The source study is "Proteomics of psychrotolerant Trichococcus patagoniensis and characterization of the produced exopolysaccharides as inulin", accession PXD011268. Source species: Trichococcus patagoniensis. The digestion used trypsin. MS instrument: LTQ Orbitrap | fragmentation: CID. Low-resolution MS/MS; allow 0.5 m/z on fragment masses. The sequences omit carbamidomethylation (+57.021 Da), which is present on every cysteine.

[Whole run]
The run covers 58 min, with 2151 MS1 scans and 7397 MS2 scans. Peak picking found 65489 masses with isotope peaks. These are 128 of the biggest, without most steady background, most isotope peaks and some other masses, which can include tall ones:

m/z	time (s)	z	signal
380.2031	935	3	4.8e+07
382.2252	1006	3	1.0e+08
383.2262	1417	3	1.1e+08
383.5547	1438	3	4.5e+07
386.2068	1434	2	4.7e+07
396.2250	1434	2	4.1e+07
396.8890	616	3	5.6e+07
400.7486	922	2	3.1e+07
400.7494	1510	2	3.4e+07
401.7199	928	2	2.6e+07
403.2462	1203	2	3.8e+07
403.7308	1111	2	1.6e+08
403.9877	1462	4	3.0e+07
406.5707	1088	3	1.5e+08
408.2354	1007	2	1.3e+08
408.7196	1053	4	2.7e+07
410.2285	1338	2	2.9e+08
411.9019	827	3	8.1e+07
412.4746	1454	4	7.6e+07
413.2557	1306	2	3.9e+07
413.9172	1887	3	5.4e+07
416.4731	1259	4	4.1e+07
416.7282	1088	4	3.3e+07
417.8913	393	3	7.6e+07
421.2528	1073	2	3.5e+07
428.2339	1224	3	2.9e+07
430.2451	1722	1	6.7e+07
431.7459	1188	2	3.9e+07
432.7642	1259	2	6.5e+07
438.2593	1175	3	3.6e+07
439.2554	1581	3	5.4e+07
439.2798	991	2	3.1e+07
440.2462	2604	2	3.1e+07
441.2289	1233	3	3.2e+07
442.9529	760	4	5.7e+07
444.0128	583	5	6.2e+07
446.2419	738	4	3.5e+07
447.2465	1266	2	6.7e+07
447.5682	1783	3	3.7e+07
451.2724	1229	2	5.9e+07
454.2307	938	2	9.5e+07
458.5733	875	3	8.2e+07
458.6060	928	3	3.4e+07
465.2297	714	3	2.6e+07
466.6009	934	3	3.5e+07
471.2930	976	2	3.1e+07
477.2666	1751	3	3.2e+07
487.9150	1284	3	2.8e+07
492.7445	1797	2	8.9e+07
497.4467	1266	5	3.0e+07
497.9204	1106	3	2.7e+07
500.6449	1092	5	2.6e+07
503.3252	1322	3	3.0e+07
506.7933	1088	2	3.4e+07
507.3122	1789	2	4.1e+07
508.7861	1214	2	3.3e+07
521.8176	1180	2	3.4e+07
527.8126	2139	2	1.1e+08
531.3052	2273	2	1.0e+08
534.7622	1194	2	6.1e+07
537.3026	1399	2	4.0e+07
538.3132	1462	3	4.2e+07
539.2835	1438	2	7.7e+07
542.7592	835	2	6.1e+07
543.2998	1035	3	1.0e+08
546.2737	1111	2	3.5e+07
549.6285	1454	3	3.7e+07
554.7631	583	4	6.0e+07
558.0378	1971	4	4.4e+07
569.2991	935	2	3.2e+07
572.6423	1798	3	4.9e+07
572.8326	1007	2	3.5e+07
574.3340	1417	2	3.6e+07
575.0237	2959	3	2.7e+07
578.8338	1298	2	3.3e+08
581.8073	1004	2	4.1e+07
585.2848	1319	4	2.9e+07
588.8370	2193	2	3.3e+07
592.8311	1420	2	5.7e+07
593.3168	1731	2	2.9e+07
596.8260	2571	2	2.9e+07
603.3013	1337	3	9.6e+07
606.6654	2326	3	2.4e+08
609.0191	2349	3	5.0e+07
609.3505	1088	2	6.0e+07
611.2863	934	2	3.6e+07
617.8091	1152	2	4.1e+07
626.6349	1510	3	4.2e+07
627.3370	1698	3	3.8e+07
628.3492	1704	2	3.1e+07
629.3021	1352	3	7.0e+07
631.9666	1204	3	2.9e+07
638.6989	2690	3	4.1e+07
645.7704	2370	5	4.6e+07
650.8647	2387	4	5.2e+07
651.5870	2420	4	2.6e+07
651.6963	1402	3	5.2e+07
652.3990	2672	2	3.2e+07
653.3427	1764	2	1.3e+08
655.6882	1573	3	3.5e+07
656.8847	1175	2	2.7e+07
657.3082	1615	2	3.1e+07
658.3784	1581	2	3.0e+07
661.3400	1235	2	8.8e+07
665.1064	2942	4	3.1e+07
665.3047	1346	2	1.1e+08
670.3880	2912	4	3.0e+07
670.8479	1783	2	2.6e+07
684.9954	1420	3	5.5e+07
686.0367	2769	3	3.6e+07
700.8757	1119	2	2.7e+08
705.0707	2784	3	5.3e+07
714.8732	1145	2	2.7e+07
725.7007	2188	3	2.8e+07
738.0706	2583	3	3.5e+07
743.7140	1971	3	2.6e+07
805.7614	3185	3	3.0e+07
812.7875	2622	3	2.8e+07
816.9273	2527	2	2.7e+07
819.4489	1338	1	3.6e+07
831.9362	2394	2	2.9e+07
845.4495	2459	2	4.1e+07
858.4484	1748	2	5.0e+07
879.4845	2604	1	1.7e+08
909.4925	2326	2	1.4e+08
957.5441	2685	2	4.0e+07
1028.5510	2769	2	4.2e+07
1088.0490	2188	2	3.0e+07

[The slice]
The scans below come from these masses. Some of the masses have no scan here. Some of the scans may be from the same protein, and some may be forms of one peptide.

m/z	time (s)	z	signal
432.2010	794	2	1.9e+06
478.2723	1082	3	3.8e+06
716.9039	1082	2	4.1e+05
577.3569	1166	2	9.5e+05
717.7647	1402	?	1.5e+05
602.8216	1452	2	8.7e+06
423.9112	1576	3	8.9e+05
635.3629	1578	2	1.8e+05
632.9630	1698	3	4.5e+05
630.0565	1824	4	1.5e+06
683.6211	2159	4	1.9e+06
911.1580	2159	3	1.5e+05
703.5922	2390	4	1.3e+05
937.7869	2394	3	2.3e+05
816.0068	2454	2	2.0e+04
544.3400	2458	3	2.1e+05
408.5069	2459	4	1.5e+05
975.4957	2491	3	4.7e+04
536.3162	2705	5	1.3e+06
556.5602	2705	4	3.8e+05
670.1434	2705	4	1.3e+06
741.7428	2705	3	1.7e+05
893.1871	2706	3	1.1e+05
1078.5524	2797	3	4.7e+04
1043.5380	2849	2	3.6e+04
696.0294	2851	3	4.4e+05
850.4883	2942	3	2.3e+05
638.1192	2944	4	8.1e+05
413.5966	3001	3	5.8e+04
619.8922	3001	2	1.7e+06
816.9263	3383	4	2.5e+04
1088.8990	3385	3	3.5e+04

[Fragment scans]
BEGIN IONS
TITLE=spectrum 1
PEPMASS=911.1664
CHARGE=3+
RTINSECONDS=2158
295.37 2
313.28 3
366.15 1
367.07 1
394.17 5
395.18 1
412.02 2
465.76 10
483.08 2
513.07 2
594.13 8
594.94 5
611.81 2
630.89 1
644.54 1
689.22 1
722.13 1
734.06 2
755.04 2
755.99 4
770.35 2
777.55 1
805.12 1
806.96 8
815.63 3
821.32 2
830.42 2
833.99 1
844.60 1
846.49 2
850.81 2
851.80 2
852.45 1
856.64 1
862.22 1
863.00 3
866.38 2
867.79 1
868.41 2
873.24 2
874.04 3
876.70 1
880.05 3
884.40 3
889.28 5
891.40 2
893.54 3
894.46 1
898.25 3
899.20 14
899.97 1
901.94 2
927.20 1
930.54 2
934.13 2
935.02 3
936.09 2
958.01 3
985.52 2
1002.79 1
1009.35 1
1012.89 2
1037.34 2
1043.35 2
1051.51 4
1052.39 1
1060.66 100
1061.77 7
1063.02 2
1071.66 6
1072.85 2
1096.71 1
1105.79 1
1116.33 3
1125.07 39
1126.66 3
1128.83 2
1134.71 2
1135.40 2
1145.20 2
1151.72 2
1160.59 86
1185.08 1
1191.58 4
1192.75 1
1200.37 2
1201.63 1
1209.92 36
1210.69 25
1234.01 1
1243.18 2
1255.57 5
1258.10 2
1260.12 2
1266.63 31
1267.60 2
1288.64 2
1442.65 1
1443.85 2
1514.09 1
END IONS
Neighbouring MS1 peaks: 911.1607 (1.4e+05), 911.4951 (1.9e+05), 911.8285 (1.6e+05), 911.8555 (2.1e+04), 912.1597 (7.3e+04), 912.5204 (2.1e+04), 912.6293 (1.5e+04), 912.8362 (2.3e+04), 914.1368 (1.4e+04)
Best match: QAIVAEPSGALSVSALEQYKDEIKGK [high]
Interpreted peaks: y20^2 = 1060.66, y22^2 = 1160.59, y21^2 = 1125.07, y23^2 = 1209.92, y24^2 = 1266.63, b6-H2O = 594.13, b4-H2O = 394.17, b3 = 313.28, b19^2 = 958.01, y13^2 = 755.04, b4-H2O M+1 = 395.18

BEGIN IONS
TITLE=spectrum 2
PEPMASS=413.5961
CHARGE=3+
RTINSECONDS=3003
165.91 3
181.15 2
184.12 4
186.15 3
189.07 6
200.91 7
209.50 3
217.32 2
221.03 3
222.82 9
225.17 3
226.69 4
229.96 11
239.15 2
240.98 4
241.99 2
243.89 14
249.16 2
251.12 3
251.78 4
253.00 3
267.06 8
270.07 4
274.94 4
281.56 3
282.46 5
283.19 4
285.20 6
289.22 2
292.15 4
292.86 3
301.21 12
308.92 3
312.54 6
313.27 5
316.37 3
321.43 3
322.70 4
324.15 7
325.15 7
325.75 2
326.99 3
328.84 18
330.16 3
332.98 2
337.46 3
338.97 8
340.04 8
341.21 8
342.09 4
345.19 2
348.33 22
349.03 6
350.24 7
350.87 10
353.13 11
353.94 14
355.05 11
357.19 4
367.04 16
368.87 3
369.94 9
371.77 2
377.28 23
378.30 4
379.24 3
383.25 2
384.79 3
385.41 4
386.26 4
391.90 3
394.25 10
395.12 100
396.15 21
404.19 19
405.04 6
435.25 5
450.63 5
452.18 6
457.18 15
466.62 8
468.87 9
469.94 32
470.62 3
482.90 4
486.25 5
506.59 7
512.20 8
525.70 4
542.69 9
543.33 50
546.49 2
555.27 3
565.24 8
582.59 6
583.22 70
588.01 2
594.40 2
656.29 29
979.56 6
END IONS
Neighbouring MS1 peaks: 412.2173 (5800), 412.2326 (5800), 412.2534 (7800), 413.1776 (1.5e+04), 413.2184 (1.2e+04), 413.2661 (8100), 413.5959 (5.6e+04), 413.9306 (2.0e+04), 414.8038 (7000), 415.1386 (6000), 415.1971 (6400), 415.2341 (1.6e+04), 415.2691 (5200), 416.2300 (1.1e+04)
Best match: SEGPVLIGILLK [very high]
Interpreted peaks: b6 = 583.22, y5 = 543.33, b5 = 469.94, y6 = 656.29, b8^2 = 377.28, y6^2 = 328.84, y4^2 = 243.89, b4-H2O = 353.13, b6-H2O = 565.24, b10 = 979.56, y4 = 486.25

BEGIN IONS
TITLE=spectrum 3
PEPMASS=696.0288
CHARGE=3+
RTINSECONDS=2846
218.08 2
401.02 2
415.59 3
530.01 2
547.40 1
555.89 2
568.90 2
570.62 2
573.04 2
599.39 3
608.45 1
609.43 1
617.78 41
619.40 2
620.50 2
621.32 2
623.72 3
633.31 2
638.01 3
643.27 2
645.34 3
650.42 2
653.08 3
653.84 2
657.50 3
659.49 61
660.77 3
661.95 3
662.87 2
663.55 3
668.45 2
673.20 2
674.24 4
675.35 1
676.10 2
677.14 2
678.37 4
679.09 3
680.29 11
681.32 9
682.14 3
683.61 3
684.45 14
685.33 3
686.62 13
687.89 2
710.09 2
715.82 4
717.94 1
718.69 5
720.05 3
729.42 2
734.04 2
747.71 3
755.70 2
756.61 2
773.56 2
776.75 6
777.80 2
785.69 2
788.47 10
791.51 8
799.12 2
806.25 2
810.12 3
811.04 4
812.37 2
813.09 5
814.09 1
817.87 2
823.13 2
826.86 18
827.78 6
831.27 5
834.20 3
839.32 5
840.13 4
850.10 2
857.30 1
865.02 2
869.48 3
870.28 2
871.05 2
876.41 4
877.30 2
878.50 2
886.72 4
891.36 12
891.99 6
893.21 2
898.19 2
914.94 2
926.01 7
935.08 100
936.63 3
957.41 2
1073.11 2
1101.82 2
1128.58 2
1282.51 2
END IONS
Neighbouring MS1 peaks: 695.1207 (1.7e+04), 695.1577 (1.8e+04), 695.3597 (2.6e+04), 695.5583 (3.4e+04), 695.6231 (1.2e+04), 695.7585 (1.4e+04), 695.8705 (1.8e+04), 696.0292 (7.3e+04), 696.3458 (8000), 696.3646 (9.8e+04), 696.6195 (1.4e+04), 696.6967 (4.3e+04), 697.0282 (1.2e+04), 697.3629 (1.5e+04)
Best match: GCSEADAILLAAIGGPKWEK [very high]
Interpreted peaks: y18^2 = 935.08, y18-H2O^3 = 617.78, y16^2 = 826.86, y17^2 = 891.36, y15^2 = 791.51, b17^2 = 813.09, y14^2 = 734.04

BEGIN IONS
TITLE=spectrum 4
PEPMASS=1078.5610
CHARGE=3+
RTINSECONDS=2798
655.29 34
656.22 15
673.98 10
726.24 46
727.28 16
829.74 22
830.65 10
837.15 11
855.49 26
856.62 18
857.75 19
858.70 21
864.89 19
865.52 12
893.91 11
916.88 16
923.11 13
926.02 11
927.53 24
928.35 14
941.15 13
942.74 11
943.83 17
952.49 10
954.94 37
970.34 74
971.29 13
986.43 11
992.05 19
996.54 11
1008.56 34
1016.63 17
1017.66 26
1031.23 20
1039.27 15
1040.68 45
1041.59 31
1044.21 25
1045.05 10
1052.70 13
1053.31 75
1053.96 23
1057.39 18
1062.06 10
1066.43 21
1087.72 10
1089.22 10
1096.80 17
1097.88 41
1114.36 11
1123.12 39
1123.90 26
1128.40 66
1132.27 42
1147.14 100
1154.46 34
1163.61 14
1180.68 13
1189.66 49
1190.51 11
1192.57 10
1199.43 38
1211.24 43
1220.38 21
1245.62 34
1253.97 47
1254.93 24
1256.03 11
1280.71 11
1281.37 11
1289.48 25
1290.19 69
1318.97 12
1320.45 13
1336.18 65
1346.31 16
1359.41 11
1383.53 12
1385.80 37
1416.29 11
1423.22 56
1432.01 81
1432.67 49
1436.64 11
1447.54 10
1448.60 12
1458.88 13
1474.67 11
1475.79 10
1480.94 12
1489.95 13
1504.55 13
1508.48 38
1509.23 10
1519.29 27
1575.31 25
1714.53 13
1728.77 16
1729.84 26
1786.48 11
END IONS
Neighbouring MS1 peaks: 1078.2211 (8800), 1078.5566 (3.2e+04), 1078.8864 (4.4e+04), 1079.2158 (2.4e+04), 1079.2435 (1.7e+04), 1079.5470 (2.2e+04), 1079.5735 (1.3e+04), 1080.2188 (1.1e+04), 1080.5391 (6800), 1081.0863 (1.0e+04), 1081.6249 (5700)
Best match: GGFTTVCAM[+15.9949]PNLNPVPDTADKFAAIQQLIK [high]; AALDPESELLNDHLPIGTFASADEAPAVAVAK selected as M+1 [very low]
More than one sequence is compatible with the scan.
Interpreted peaks under the best match: y21^2 = 1147.14, y24^2 = 1336.18, y28^3 = 1040.68, b23^2 = 1211.24, y25^2 = 1385.80, y26^2 = 1436.64, b16^2 = 837.15

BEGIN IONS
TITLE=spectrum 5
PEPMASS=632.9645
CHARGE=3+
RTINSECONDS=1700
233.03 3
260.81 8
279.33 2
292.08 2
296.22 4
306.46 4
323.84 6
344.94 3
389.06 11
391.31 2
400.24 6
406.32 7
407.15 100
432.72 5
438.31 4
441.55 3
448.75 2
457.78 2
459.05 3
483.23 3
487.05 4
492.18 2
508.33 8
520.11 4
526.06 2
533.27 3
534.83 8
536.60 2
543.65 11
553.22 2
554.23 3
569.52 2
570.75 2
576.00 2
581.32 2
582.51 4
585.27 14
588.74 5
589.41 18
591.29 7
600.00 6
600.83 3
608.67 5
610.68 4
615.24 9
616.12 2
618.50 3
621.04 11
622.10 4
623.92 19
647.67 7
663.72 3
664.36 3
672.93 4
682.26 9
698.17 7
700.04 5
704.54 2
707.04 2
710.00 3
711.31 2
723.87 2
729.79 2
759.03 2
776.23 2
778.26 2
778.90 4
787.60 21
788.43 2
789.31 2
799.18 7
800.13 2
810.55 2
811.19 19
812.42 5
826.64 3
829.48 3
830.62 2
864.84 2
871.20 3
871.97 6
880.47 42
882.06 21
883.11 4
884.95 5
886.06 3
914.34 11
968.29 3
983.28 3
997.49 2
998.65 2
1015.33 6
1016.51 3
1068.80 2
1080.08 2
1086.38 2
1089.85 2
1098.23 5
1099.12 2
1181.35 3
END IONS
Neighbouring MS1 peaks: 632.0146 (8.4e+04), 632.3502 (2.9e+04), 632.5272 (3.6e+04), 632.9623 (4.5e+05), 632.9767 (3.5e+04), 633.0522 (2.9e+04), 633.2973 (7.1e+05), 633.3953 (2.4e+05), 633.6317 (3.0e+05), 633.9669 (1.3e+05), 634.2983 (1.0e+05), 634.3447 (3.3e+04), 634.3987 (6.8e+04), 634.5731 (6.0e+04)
Best match: HWNDEEATDTLFYKK [very high]
Interpreted peaks: y14^2 = 880.47, y13^2 = 787.60, b7 = 882.06, b6 = 811.19, y4 = 585.27, y7 = 914.34, y9^2 = 543.65, b5 = 682.26, y8^2 = 508.33, y6 = 799.18, y5 = 698.17, y8 = 1015.33, b2 = 323.84, b9 = 1098.23, b7 M+1 = 883.11, y8 M+1 = 1016.51, b8 = 983.28, y9 = 1086.38, b9 M+1 = 1099.12, y6 M+1 = 800.13

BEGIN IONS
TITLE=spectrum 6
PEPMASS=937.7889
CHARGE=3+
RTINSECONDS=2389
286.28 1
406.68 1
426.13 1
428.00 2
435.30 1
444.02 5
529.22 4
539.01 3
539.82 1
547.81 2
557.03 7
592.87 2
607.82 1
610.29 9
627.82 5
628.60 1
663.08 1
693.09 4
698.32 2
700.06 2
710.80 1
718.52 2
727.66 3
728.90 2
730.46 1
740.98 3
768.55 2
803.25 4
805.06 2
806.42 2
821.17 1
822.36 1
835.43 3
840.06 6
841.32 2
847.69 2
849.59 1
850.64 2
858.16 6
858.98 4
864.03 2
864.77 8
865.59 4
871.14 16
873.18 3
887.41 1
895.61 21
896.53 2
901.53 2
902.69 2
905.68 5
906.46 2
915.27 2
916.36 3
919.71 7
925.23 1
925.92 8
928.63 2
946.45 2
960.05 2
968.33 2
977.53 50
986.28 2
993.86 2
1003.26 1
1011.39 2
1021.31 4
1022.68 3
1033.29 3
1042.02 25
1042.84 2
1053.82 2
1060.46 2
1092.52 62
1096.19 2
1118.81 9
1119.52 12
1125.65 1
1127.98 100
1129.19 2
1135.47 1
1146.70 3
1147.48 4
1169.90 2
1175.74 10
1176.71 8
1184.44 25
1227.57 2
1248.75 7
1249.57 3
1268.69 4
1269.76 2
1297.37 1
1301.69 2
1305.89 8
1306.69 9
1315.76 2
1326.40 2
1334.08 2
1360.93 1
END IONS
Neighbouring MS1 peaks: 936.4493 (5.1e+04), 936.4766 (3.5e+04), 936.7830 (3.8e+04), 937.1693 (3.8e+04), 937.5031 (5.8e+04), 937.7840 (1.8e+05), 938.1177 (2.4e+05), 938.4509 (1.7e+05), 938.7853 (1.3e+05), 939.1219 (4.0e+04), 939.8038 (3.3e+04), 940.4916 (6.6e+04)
Best match: TVNEIATEYPEVTVDHLYVDAASM[+15.9949]K [high]
Interpreted peaks: y20^2 = 1127.98, y19^2 = 1092.52, y17^2 = 977.53, y18^2 = 1042.02, y21^2 = 1184.44, y16^2 = 895.61, y23^3 = 871.14, y21-H2O^2 or y21-NH3^2 = 1175.74, y20-H2O^2 = 1118.81, b6-H2O = 610.29, y23^2 = 1305.89, b5 = 557.03, b8 = 858.16, b4 = 444.02, b8 M+1 = 858.98, b9 = 1021.31, b5-H2O = 539.01, b5-H2O M+1 = 539.82

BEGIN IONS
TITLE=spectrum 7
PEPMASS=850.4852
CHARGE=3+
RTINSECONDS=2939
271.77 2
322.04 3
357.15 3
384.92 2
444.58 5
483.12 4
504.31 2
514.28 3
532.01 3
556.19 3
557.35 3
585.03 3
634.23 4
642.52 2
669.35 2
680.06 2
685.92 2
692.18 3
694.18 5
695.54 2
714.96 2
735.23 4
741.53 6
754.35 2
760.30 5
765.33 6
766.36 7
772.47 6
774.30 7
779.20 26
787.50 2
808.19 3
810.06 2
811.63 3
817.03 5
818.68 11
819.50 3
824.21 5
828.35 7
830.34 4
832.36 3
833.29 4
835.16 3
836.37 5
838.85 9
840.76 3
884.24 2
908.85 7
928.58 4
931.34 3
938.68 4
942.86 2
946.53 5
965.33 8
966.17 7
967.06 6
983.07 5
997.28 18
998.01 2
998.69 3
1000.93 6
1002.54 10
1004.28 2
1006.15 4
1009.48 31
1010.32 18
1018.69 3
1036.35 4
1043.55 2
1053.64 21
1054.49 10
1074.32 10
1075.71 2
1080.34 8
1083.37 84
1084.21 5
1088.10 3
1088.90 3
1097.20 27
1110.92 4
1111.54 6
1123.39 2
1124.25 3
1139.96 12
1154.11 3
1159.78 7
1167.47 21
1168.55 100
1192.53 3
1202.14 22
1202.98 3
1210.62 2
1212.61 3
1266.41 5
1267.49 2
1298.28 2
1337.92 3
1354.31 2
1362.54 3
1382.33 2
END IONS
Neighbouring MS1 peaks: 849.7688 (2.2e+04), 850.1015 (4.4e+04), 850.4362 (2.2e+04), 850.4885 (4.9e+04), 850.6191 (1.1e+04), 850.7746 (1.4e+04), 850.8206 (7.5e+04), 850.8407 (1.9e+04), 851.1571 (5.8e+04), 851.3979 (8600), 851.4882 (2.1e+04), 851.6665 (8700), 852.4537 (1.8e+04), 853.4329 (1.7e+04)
Best match: TLGLFSNIRPIAVSDSIAHLSPLK [very high]
Interpreted peaks: y22^2 = 1168.55, y20^2 = 1083.37, y19^2 = 1009.48, b21^2 = 1097.20, y22^3 = 779.20, b23^2 = 1202.14, y11 = 1167.47, b20^2 = 1053.64, b19^2 = 997.28, y21^2 = 1139.96, y20-H2O^2 or y20-NH3^2 = 1074.32, b9 = 1002.54, y10 = 1080.34, y9 = 965.33, y15^2 = 774.30, y7 = 765.33, y6 = 694.18, y5 = 557.35, b11 = 1212.61

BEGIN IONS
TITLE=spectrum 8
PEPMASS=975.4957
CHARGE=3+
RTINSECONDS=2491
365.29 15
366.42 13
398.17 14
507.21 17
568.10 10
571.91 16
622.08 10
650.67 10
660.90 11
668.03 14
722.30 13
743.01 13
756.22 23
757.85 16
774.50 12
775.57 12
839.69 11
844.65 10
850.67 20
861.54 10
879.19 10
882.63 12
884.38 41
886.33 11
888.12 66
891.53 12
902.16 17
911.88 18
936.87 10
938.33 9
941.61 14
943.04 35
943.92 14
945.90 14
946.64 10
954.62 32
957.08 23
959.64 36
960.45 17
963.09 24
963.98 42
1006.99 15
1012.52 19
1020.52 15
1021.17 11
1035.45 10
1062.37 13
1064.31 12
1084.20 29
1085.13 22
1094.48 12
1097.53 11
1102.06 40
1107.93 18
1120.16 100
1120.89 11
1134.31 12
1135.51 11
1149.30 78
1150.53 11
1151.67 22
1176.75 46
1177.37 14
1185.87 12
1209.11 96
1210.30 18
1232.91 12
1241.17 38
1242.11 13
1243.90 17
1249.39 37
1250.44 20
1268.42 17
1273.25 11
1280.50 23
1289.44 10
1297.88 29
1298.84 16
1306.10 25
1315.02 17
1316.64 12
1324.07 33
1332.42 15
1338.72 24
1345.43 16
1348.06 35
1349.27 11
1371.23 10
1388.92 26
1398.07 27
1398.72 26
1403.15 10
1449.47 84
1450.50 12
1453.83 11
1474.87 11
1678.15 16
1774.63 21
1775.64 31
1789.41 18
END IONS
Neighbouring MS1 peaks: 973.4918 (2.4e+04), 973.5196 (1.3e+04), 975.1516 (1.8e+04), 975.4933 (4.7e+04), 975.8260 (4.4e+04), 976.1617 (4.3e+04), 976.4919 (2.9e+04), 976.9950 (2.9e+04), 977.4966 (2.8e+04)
Best match: KTVNEIATEYPEVTVDHLYVDAASMK selected as M+1 [very high]
Interpreted peaks: y20^2 = 1120.16, b21^2 = 1209.11, y13 = 1449.47, b10 = 1149.30, y16^2 = 888.12, y21^2 = 1176.75, b17^2 = 963.98, y8 = 884.38, b19^2 = 1102.06, y22^2 = 1241.17, y11 = 1249.39, y24^2 = 1348.06, b24^2 = 1324.07, y23^2 = 1297.88, y19^2 = 1084.20, y25^2 = 1398.07, b25^2 or y25-H2O^2 = 1388.92, b7 = 756.22, b20^2 = 1151.67, y16 = 1774.63, y11 M+1 = 1250.44, y5 = 507.21, b18^2 = 1020.52, y13 M+1 = 1450.50, y10 = 1134.31, y15^2 = 839.69, y6 = 622.08

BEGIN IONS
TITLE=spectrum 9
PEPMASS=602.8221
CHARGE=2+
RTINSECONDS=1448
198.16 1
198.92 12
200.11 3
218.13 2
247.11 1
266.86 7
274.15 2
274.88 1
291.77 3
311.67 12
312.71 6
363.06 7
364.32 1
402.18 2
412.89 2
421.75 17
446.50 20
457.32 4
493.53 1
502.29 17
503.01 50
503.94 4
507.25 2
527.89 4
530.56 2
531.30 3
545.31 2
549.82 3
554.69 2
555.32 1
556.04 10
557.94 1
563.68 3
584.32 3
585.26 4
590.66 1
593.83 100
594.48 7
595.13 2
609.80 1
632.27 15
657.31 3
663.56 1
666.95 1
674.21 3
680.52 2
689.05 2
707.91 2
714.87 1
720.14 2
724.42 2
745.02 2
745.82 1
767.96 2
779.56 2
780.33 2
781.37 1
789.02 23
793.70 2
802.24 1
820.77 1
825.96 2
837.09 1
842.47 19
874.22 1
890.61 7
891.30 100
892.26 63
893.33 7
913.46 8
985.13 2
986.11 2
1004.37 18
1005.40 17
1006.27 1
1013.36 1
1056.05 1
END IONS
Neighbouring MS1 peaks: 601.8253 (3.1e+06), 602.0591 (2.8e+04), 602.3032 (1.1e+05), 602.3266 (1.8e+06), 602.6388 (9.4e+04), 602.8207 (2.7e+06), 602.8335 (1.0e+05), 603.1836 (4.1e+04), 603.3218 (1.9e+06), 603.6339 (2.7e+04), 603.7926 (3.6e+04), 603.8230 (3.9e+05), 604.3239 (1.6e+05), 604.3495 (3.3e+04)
Best match: QYAPITENLR [very high]
Interpreted peaks: prec-H2O^2 = 593.83, y7 = 842.47, y7^2 = 421.75, y5 = 632.27, b5-NH3 = 556.04, y8 = 913.46, b3 = 363.06, y8^2 = 457.32, y4 = 531.30, b6 = 674.21, b6-NH3 = 657.31, y3 = 402.18, b2-H2O = 274.15

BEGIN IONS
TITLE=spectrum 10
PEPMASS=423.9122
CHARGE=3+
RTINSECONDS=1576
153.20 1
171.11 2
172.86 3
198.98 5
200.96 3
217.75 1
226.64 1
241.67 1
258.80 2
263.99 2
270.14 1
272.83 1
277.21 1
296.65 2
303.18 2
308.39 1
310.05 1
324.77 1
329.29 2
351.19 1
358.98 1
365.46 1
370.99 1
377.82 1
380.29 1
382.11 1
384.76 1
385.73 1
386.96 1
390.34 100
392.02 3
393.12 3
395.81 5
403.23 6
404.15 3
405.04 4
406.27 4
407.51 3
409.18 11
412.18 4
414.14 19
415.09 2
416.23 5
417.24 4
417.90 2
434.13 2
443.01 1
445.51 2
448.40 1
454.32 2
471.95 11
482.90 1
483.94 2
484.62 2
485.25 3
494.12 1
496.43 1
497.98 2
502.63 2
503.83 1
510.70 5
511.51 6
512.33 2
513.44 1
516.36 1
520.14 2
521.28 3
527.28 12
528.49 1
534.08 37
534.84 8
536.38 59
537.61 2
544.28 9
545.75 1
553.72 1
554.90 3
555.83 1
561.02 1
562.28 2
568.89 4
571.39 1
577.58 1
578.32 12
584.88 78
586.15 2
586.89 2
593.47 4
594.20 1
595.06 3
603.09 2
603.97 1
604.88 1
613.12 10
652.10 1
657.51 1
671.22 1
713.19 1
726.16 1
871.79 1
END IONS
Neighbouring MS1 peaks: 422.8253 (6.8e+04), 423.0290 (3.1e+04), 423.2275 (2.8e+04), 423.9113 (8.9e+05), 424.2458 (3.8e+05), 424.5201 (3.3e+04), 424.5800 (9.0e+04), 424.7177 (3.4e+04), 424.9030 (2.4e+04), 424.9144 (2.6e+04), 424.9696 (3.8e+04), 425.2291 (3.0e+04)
Best match: TPEDGLLQLRK [very high]
Interpreted peaks: y10^3 = 390.34, y10^2 = 584.88, y9^2 = 536.38, y7^2 = 414.14, y4-NH3 or y9-H2O^2 = 527.28, y8^2 = 471.95, b6 = 613.12, y4 = 544.28, b2 = 198.98, y3 = 416.23, a2 = 171.11, y2 = 303.18, y5^2 = 329.29, b10^2 = 562.28

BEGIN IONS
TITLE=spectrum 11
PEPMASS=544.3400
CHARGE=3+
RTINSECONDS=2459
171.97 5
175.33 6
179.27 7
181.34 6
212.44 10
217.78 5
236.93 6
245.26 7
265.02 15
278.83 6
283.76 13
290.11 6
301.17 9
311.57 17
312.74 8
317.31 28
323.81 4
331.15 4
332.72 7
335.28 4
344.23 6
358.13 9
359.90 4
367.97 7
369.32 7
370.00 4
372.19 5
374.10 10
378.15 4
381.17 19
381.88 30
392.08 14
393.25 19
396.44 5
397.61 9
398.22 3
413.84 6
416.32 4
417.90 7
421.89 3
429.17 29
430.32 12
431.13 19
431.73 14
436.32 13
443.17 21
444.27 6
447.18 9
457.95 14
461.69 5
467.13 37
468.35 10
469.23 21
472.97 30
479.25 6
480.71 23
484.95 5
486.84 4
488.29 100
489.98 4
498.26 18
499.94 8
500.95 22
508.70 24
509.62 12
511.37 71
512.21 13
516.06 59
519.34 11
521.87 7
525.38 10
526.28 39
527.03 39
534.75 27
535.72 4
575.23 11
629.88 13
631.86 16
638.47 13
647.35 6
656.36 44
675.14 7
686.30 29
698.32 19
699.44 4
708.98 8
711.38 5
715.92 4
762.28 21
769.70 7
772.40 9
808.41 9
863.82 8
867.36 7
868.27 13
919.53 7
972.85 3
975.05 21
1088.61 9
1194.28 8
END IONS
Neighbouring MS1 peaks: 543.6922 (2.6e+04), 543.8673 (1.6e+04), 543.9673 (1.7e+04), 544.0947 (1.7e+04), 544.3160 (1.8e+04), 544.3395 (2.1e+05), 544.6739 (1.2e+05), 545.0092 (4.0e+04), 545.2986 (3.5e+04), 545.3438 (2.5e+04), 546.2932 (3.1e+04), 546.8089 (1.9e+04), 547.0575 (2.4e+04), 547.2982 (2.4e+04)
Best match: VHRSEGPVLIGILLK [very high]
Interpreted peaks: b9^2 = 488.29, y14^3 or y10^2 = 511.37, y6 = 656.36, y5-NH3 = 526.28, b7^2 = 381.88, b13^2 = 686.30, y4-NH3 = 469.23, b3 = 393.25, y13^2 = 698.32, b8^2 = 431.73, b12^2 = 629.88, y6-H2O = 638.47, y5-H2O = 525.38, b10 = 1088.61, y7 = 769.70

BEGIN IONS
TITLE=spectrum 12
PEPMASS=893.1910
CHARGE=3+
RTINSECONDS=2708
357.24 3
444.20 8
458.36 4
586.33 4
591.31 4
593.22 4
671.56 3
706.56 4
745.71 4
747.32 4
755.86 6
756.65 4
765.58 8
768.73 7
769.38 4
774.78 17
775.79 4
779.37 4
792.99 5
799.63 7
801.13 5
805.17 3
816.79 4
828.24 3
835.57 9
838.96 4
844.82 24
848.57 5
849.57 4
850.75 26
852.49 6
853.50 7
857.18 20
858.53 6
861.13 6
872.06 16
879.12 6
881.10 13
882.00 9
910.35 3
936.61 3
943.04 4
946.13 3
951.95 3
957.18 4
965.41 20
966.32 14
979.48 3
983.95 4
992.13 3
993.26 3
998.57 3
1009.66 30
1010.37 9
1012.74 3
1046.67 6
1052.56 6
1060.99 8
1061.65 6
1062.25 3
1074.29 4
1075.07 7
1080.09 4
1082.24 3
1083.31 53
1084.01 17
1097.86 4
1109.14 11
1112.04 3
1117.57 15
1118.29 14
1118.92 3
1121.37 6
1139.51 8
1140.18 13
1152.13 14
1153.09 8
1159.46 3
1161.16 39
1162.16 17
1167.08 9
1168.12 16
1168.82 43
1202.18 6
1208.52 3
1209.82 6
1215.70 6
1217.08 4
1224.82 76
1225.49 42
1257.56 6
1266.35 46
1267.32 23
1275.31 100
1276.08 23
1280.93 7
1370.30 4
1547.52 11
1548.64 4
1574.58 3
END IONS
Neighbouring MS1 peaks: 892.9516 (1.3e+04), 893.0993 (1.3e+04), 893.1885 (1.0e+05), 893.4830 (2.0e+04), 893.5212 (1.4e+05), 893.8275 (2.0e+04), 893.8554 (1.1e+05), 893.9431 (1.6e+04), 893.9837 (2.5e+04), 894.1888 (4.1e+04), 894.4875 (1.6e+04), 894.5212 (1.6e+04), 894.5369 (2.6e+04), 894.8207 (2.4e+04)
Against scan 7, the neutral mass is about 128.12 Da heavier. Shared peaks include scan 7's y9, y19^2, y20^2, y21^2 and y22^2. Shifted by that mass, divided by the ion's charge: scan 7's b19^2 to 1060.99 (b20^2 here), b20^2 to 1117.57 (b21^2 here), b21^2 to 1161.16 (b22^2 here).
Best match: KTLGLFSNIRPIAVSDSIAHLSPLK [very high]
Interpreted peaks: y24^2 = 1275.31, y23^2 = 1224.82, y20^2 = 1083.31, b22^2 = 1161.16, y19^2 = 1009.66, y24^3 = 850.75, y9 = 965.41, b16^2 = 857.18, y15^2 or b22^3 = 774.78, y22^2 = 1168.12, b21^2 = 1117.57, b22-H2O^2 = 1152.13, y9 M+1 = 966.32, y15 = 1547.52, y21^2 = 1139.51, b20^2 = 1060.99, y4 = 444.20, b14^2 = 755.86, y16^2 = 852.49, y15 M+1 = 1548.64, y3 = 357.24

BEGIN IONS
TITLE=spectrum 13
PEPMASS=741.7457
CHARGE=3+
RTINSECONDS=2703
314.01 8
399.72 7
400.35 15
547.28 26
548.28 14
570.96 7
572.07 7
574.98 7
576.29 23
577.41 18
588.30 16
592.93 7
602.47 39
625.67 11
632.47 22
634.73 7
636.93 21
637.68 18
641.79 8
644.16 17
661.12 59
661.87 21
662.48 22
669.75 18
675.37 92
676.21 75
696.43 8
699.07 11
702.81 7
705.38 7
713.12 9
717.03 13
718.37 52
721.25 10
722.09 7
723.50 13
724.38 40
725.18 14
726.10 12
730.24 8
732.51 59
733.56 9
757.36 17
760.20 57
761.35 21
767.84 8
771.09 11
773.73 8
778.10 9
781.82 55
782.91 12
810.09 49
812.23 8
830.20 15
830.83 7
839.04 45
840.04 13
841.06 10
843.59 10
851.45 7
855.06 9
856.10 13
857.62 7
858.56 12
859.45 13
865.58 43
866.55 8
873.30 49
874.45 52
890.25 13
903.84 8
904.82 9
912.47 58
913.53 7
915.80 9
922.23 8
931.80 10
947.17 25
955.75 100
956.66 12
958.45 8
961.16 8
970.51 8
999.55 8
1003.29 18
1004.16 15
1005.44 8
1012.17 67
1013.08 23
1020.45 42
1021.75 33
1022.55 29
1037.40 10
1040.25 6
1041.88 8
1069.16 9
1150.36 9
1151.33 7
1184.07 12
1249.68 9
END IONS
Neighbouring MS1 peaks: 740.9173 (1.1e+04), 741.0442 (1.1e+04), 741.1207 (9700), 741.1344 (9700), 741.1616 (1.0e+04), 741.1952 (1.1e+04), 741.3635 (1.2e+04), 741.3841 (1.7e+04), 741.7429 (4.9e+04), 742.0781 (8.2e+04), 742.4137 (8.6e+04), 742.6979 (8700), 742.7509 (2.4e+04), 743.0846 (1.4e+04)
Best match: SLLYQGLKHYFIVNFPQR [very high]
Interpreted peaks: y15^2 = 955.75, y16^2 = 1012.17, y5 = 661.12, b12^2 = 732.51, b15^2 = 912.47, y6 = 760.20, b13^2 or y12^2 = 781.82, y14^2 = 874.45, y7 = 873.30, y13^2 = 810.09, b14^2 = 839.04, y8 = 1020.45, b10^2 = 602.47, y4 = 547.28, y6 M+1 = 761.35, b6-H2O or y5-NH3 = 644.16, b3 = 314.01, b16^2 = 961.16

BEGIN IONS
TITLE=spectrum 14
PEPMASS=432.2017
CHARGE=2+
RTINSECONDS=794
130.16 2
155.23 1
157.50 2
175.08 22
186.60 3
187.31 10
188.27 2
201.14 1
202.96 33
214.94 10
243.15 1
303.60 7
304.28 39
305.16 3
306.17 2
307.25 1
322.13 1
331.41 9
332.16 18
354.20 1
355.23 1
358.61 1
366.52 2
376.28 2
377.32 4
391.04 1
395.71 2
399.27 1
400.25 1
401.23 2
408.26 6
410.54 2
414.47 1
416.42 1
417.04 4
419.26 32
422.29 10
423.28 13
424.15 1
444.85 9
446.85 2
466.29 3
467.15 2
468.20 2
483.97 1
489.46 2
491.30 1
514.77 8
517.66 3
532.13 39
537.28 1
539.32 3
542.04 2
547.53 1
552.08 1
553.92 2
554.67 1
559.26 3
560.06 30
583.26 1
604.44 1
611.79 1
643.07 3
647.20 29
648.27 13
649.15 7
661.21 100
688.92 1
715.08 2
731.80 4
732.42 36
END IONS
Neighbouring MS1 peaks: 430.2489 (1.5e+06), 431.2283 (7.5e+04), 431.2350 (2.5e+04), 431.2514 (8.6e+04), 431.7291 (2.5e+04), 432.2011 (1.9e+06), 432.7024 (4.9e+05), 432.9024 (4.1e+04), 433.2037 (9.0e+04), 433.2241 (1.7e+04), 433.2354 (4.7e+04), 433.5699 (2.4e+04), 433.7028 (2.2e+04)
Best match: MAEIDER [very high]
Interpreted peaks: y5 = 661.21, y2 = 304.28, y4 = 532.13, y6 = 732.42, b2 = 202.96, y3 = 419.26, b5 = 560.06, y1 or a2 = 175.08, b3 = 332.16, prec-H2O^2 = 423.28, y5^2 = 331.41

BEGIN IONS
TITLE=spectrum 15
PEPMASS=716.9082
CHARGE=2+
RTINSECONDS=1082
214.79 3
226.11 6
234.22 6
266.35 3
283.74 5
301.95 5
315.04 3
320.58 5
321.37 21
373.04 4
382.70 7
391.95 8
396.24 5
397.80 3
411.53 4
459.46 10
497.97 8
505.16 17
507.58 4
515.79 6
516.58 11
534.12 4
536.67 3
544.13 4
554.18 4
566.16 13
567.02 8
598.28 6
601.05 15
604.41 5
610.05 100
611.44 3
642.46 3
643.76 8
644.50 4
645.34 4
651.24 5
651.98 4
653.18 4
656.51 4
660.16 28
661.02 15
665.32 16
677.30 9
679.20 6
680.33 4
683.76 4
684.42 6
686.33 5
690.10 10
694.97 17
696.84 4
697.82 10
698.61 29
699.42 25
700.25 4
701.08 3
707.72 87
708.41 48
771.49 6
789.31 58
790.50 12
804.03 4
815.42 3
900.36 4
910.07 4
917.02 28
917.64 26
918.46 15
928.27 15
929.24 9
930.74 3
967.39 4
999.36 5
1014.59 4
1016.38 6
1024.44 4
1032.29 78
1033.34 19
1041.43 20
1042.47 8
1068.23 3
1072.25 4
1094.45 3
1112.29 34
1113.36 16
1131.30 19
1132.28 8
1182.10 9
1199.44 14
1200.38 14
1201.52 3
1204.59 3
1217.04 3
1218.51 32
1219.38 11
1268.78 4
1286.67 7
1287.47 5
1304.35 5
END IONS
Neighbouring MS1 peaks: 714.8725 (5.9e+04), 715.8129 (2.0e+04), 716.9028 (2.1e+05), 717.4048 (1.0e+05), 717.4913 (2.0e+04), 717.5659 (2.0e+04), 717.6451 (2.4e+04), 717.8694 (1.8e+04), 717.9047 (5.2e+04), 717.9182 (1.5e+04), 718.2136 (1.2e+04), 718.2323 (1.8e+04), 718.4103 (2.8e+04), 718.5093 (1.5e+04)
Best match: LTSVDKANVLASSK [very high]
Interpreted peaks: y12^2 = 610.05, prec-H2O^2 = 707.72, y10 = 1032.29, y8 = 789.31, b11 = 1112.29, y12 = 1218.51, y13^2 = 660.16, y9 = 917.64, b10 = 1041.43, y11 = 1131.30, y10 M+1 = 1033.34, y5 = 505.16, b11 M+1 = 1113.36, y9 M+1 = 918.46, b9 = 928.27, b12 = 1199.44, y11^2 = 566.16, y8 M+1 = 790.50, y12 M+1 = 1219.38, y10^2 = 516.58, y9^2 = 459.46, b9 M+1 = 929.24, b5-H2O = 497.97, y4 = 391.95, b13^2 = 643.76, b10 M+1 = 1042.47, y11 M+1 = 1132.28, b13 = 1286.67, b3 = 301.95, b13 M+1 = 1287.47, y6 = 604.41, b10-NH3 = 1024.44, a4 = 373.04, b11-H2O = 1094.45

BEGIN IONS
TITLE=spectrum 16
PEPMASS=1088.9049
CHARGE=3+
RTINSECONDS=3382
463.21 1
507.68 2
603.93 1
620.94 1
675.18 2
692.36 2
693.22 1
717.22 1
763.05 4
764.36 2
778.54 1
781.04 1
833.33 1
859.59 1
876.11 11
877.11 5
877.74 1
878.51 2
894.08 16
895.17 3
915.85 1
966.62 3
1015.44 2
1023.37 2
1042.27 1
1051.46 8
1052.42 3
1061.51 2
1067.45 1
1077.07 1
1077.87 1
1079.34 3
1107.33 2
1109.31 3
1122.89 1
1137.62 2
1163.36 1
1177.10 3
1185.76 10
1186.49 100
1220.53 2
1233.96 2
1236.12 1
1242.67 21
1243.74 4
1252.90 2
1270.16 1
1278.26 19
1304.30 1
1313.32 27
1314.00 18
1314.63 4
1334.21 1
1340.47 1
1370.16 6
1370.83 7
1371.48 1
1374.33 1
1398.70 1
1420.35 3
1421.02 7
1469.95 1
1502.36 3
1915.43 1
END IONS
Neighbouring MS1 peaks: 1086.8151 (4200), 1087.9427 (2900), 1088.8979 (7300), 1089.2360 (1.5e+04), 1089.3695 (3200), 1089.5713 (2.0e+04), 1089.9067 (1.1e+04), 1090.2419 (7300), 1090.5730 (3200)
Best match: M[+15.9949]NYTIAALPGDGIGPEIM[+15.9949]ESGLTLLETIGKK [high]
Interpreted peaks: y23^2 = 1186.49, y26^2 = 1313.32, y24^2 or y12-NH3 = 1242.67, y25^2 = 1278.26, y26^3 = 876.11, y20^2 = 1051.46, y28^2 = 1421.02, y27^2 = 1370.16, y18^2 = 966.62, y29^2 = 1502.36, y21^2 = 1109.31, y23-H2O^2 = 1177.10, y6 = 675.18

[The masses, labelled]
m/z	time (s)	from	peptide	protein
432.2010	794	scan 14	MAEIDER	ilvA
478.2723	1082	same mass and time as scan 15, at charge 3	LTSVDKANVLASSK	leuB
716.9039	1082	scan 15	LTSVDKANVLASSK	leuB
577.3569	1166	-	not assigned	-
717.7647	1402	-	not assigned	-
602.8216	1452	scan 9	QYAPITENLR	pyrC
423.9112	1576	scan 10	TPEDGLLQLRK	leuB
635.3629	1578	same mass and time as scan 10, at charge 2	TPEDGLLQLRK	leuB
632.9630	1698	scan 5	HWNDEEATDTLFYKK	leuB
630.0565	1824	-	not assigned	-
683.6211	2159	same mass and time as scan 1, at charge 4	QAIVAEPSGALSVSALEQYKDEIKGK	ilvA
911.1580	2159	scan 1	QAIVAEPSGALSVSALEQYKDEIKGK	ilvA
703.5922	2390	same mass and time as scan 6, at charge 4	TVNEIATEYPEVTVDHLYVDAASM[+15.9949]K	leuB
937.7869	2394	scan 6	TVNEIATEYPEVTVDHLYVDAASM[+15.9949]K	leuB
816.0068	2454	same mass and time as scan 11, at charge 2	VHRSEGPVLIGILLK	ilvA
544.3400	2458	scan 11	VHRSEGPVLIGILLK	ilvA
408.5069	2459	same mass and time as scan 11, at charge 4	VHRSEGPVLIGILLK	ilvA
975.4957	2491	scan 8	KTVNEIATEYPEVTVDHLYVDAASMK selected as M+1	leuB
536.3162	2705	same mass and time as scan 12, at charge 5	KTLGLFSNIRPIAVSDSIAHLSPLK	leuB
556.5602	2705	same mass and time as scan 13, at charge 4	SLLYQGLKHYFIVNFPQR	ilvA
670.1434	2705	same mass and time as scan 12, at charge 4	KTLGLFSNIRPIAVSDSIAHLSPLK	leuB
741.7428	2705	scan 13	SLLYQGLKHYFIVNFPQR	ilvA
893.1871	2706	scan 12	KTLGLFSNIRPIAVSDSIAHLSPLK	leuB
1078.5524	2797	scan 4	GGFTTVCAM[+15.9949]PNLNPVPDTADKFAAIQQLIK	pyrC
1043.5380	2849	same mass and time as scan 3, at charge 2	GCSEADAILLAAIGGPKWEK	leuB
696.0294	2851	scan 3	GCSEADAILLAAIGGPKWEK	leuB
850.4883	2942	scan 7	TLGLFSNIRPIAVSDSIAHLSPLK	leuB
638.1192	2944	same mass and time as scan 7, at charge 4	TLGLFSNIRPIAVSDSIAHLSPLK	leuB
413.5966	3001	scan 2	SEGPVLIGILLK	ilvA
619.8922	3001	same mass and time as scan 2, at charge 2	SEGPVLIGILLK	ilvA
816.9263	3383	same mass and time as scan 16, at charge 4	M[+15.9949]NYTIAALPGDGIGPEIM[+15.9949]ESGLTLLETIGKK	leuB
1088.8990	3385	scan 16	M[+15.9949]NYTIAALPGDGIGPEIM[+15.9949]ESGLTLLETIGKK	leuB

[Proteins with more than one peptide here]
- Scans 1, 2, 11, 13 and 14: 5 peptides of L-threonine dehydratase (ilvA, A0A2T5IKX1). These scans cover residues 281-306, 322-346 and 373-387 of its 420 residues.
- Scans 3, 5, 6, 7, 8, 10, 12, 15 and 16: 9 peptides of 3-isopropylmalate dehydrogenase (leuB, A0A2T5IAW4). These scans cover residues 1-31, 62-81, 85-119, 145-159, 180-193 and 197-222 of its 348 residues.
- Scans 4 and 9: 2 peptides of Dihydroorotase (pyrC, A0A2T5IL28). These scans cover residues 85-114 and 123-132 of its 425 residues.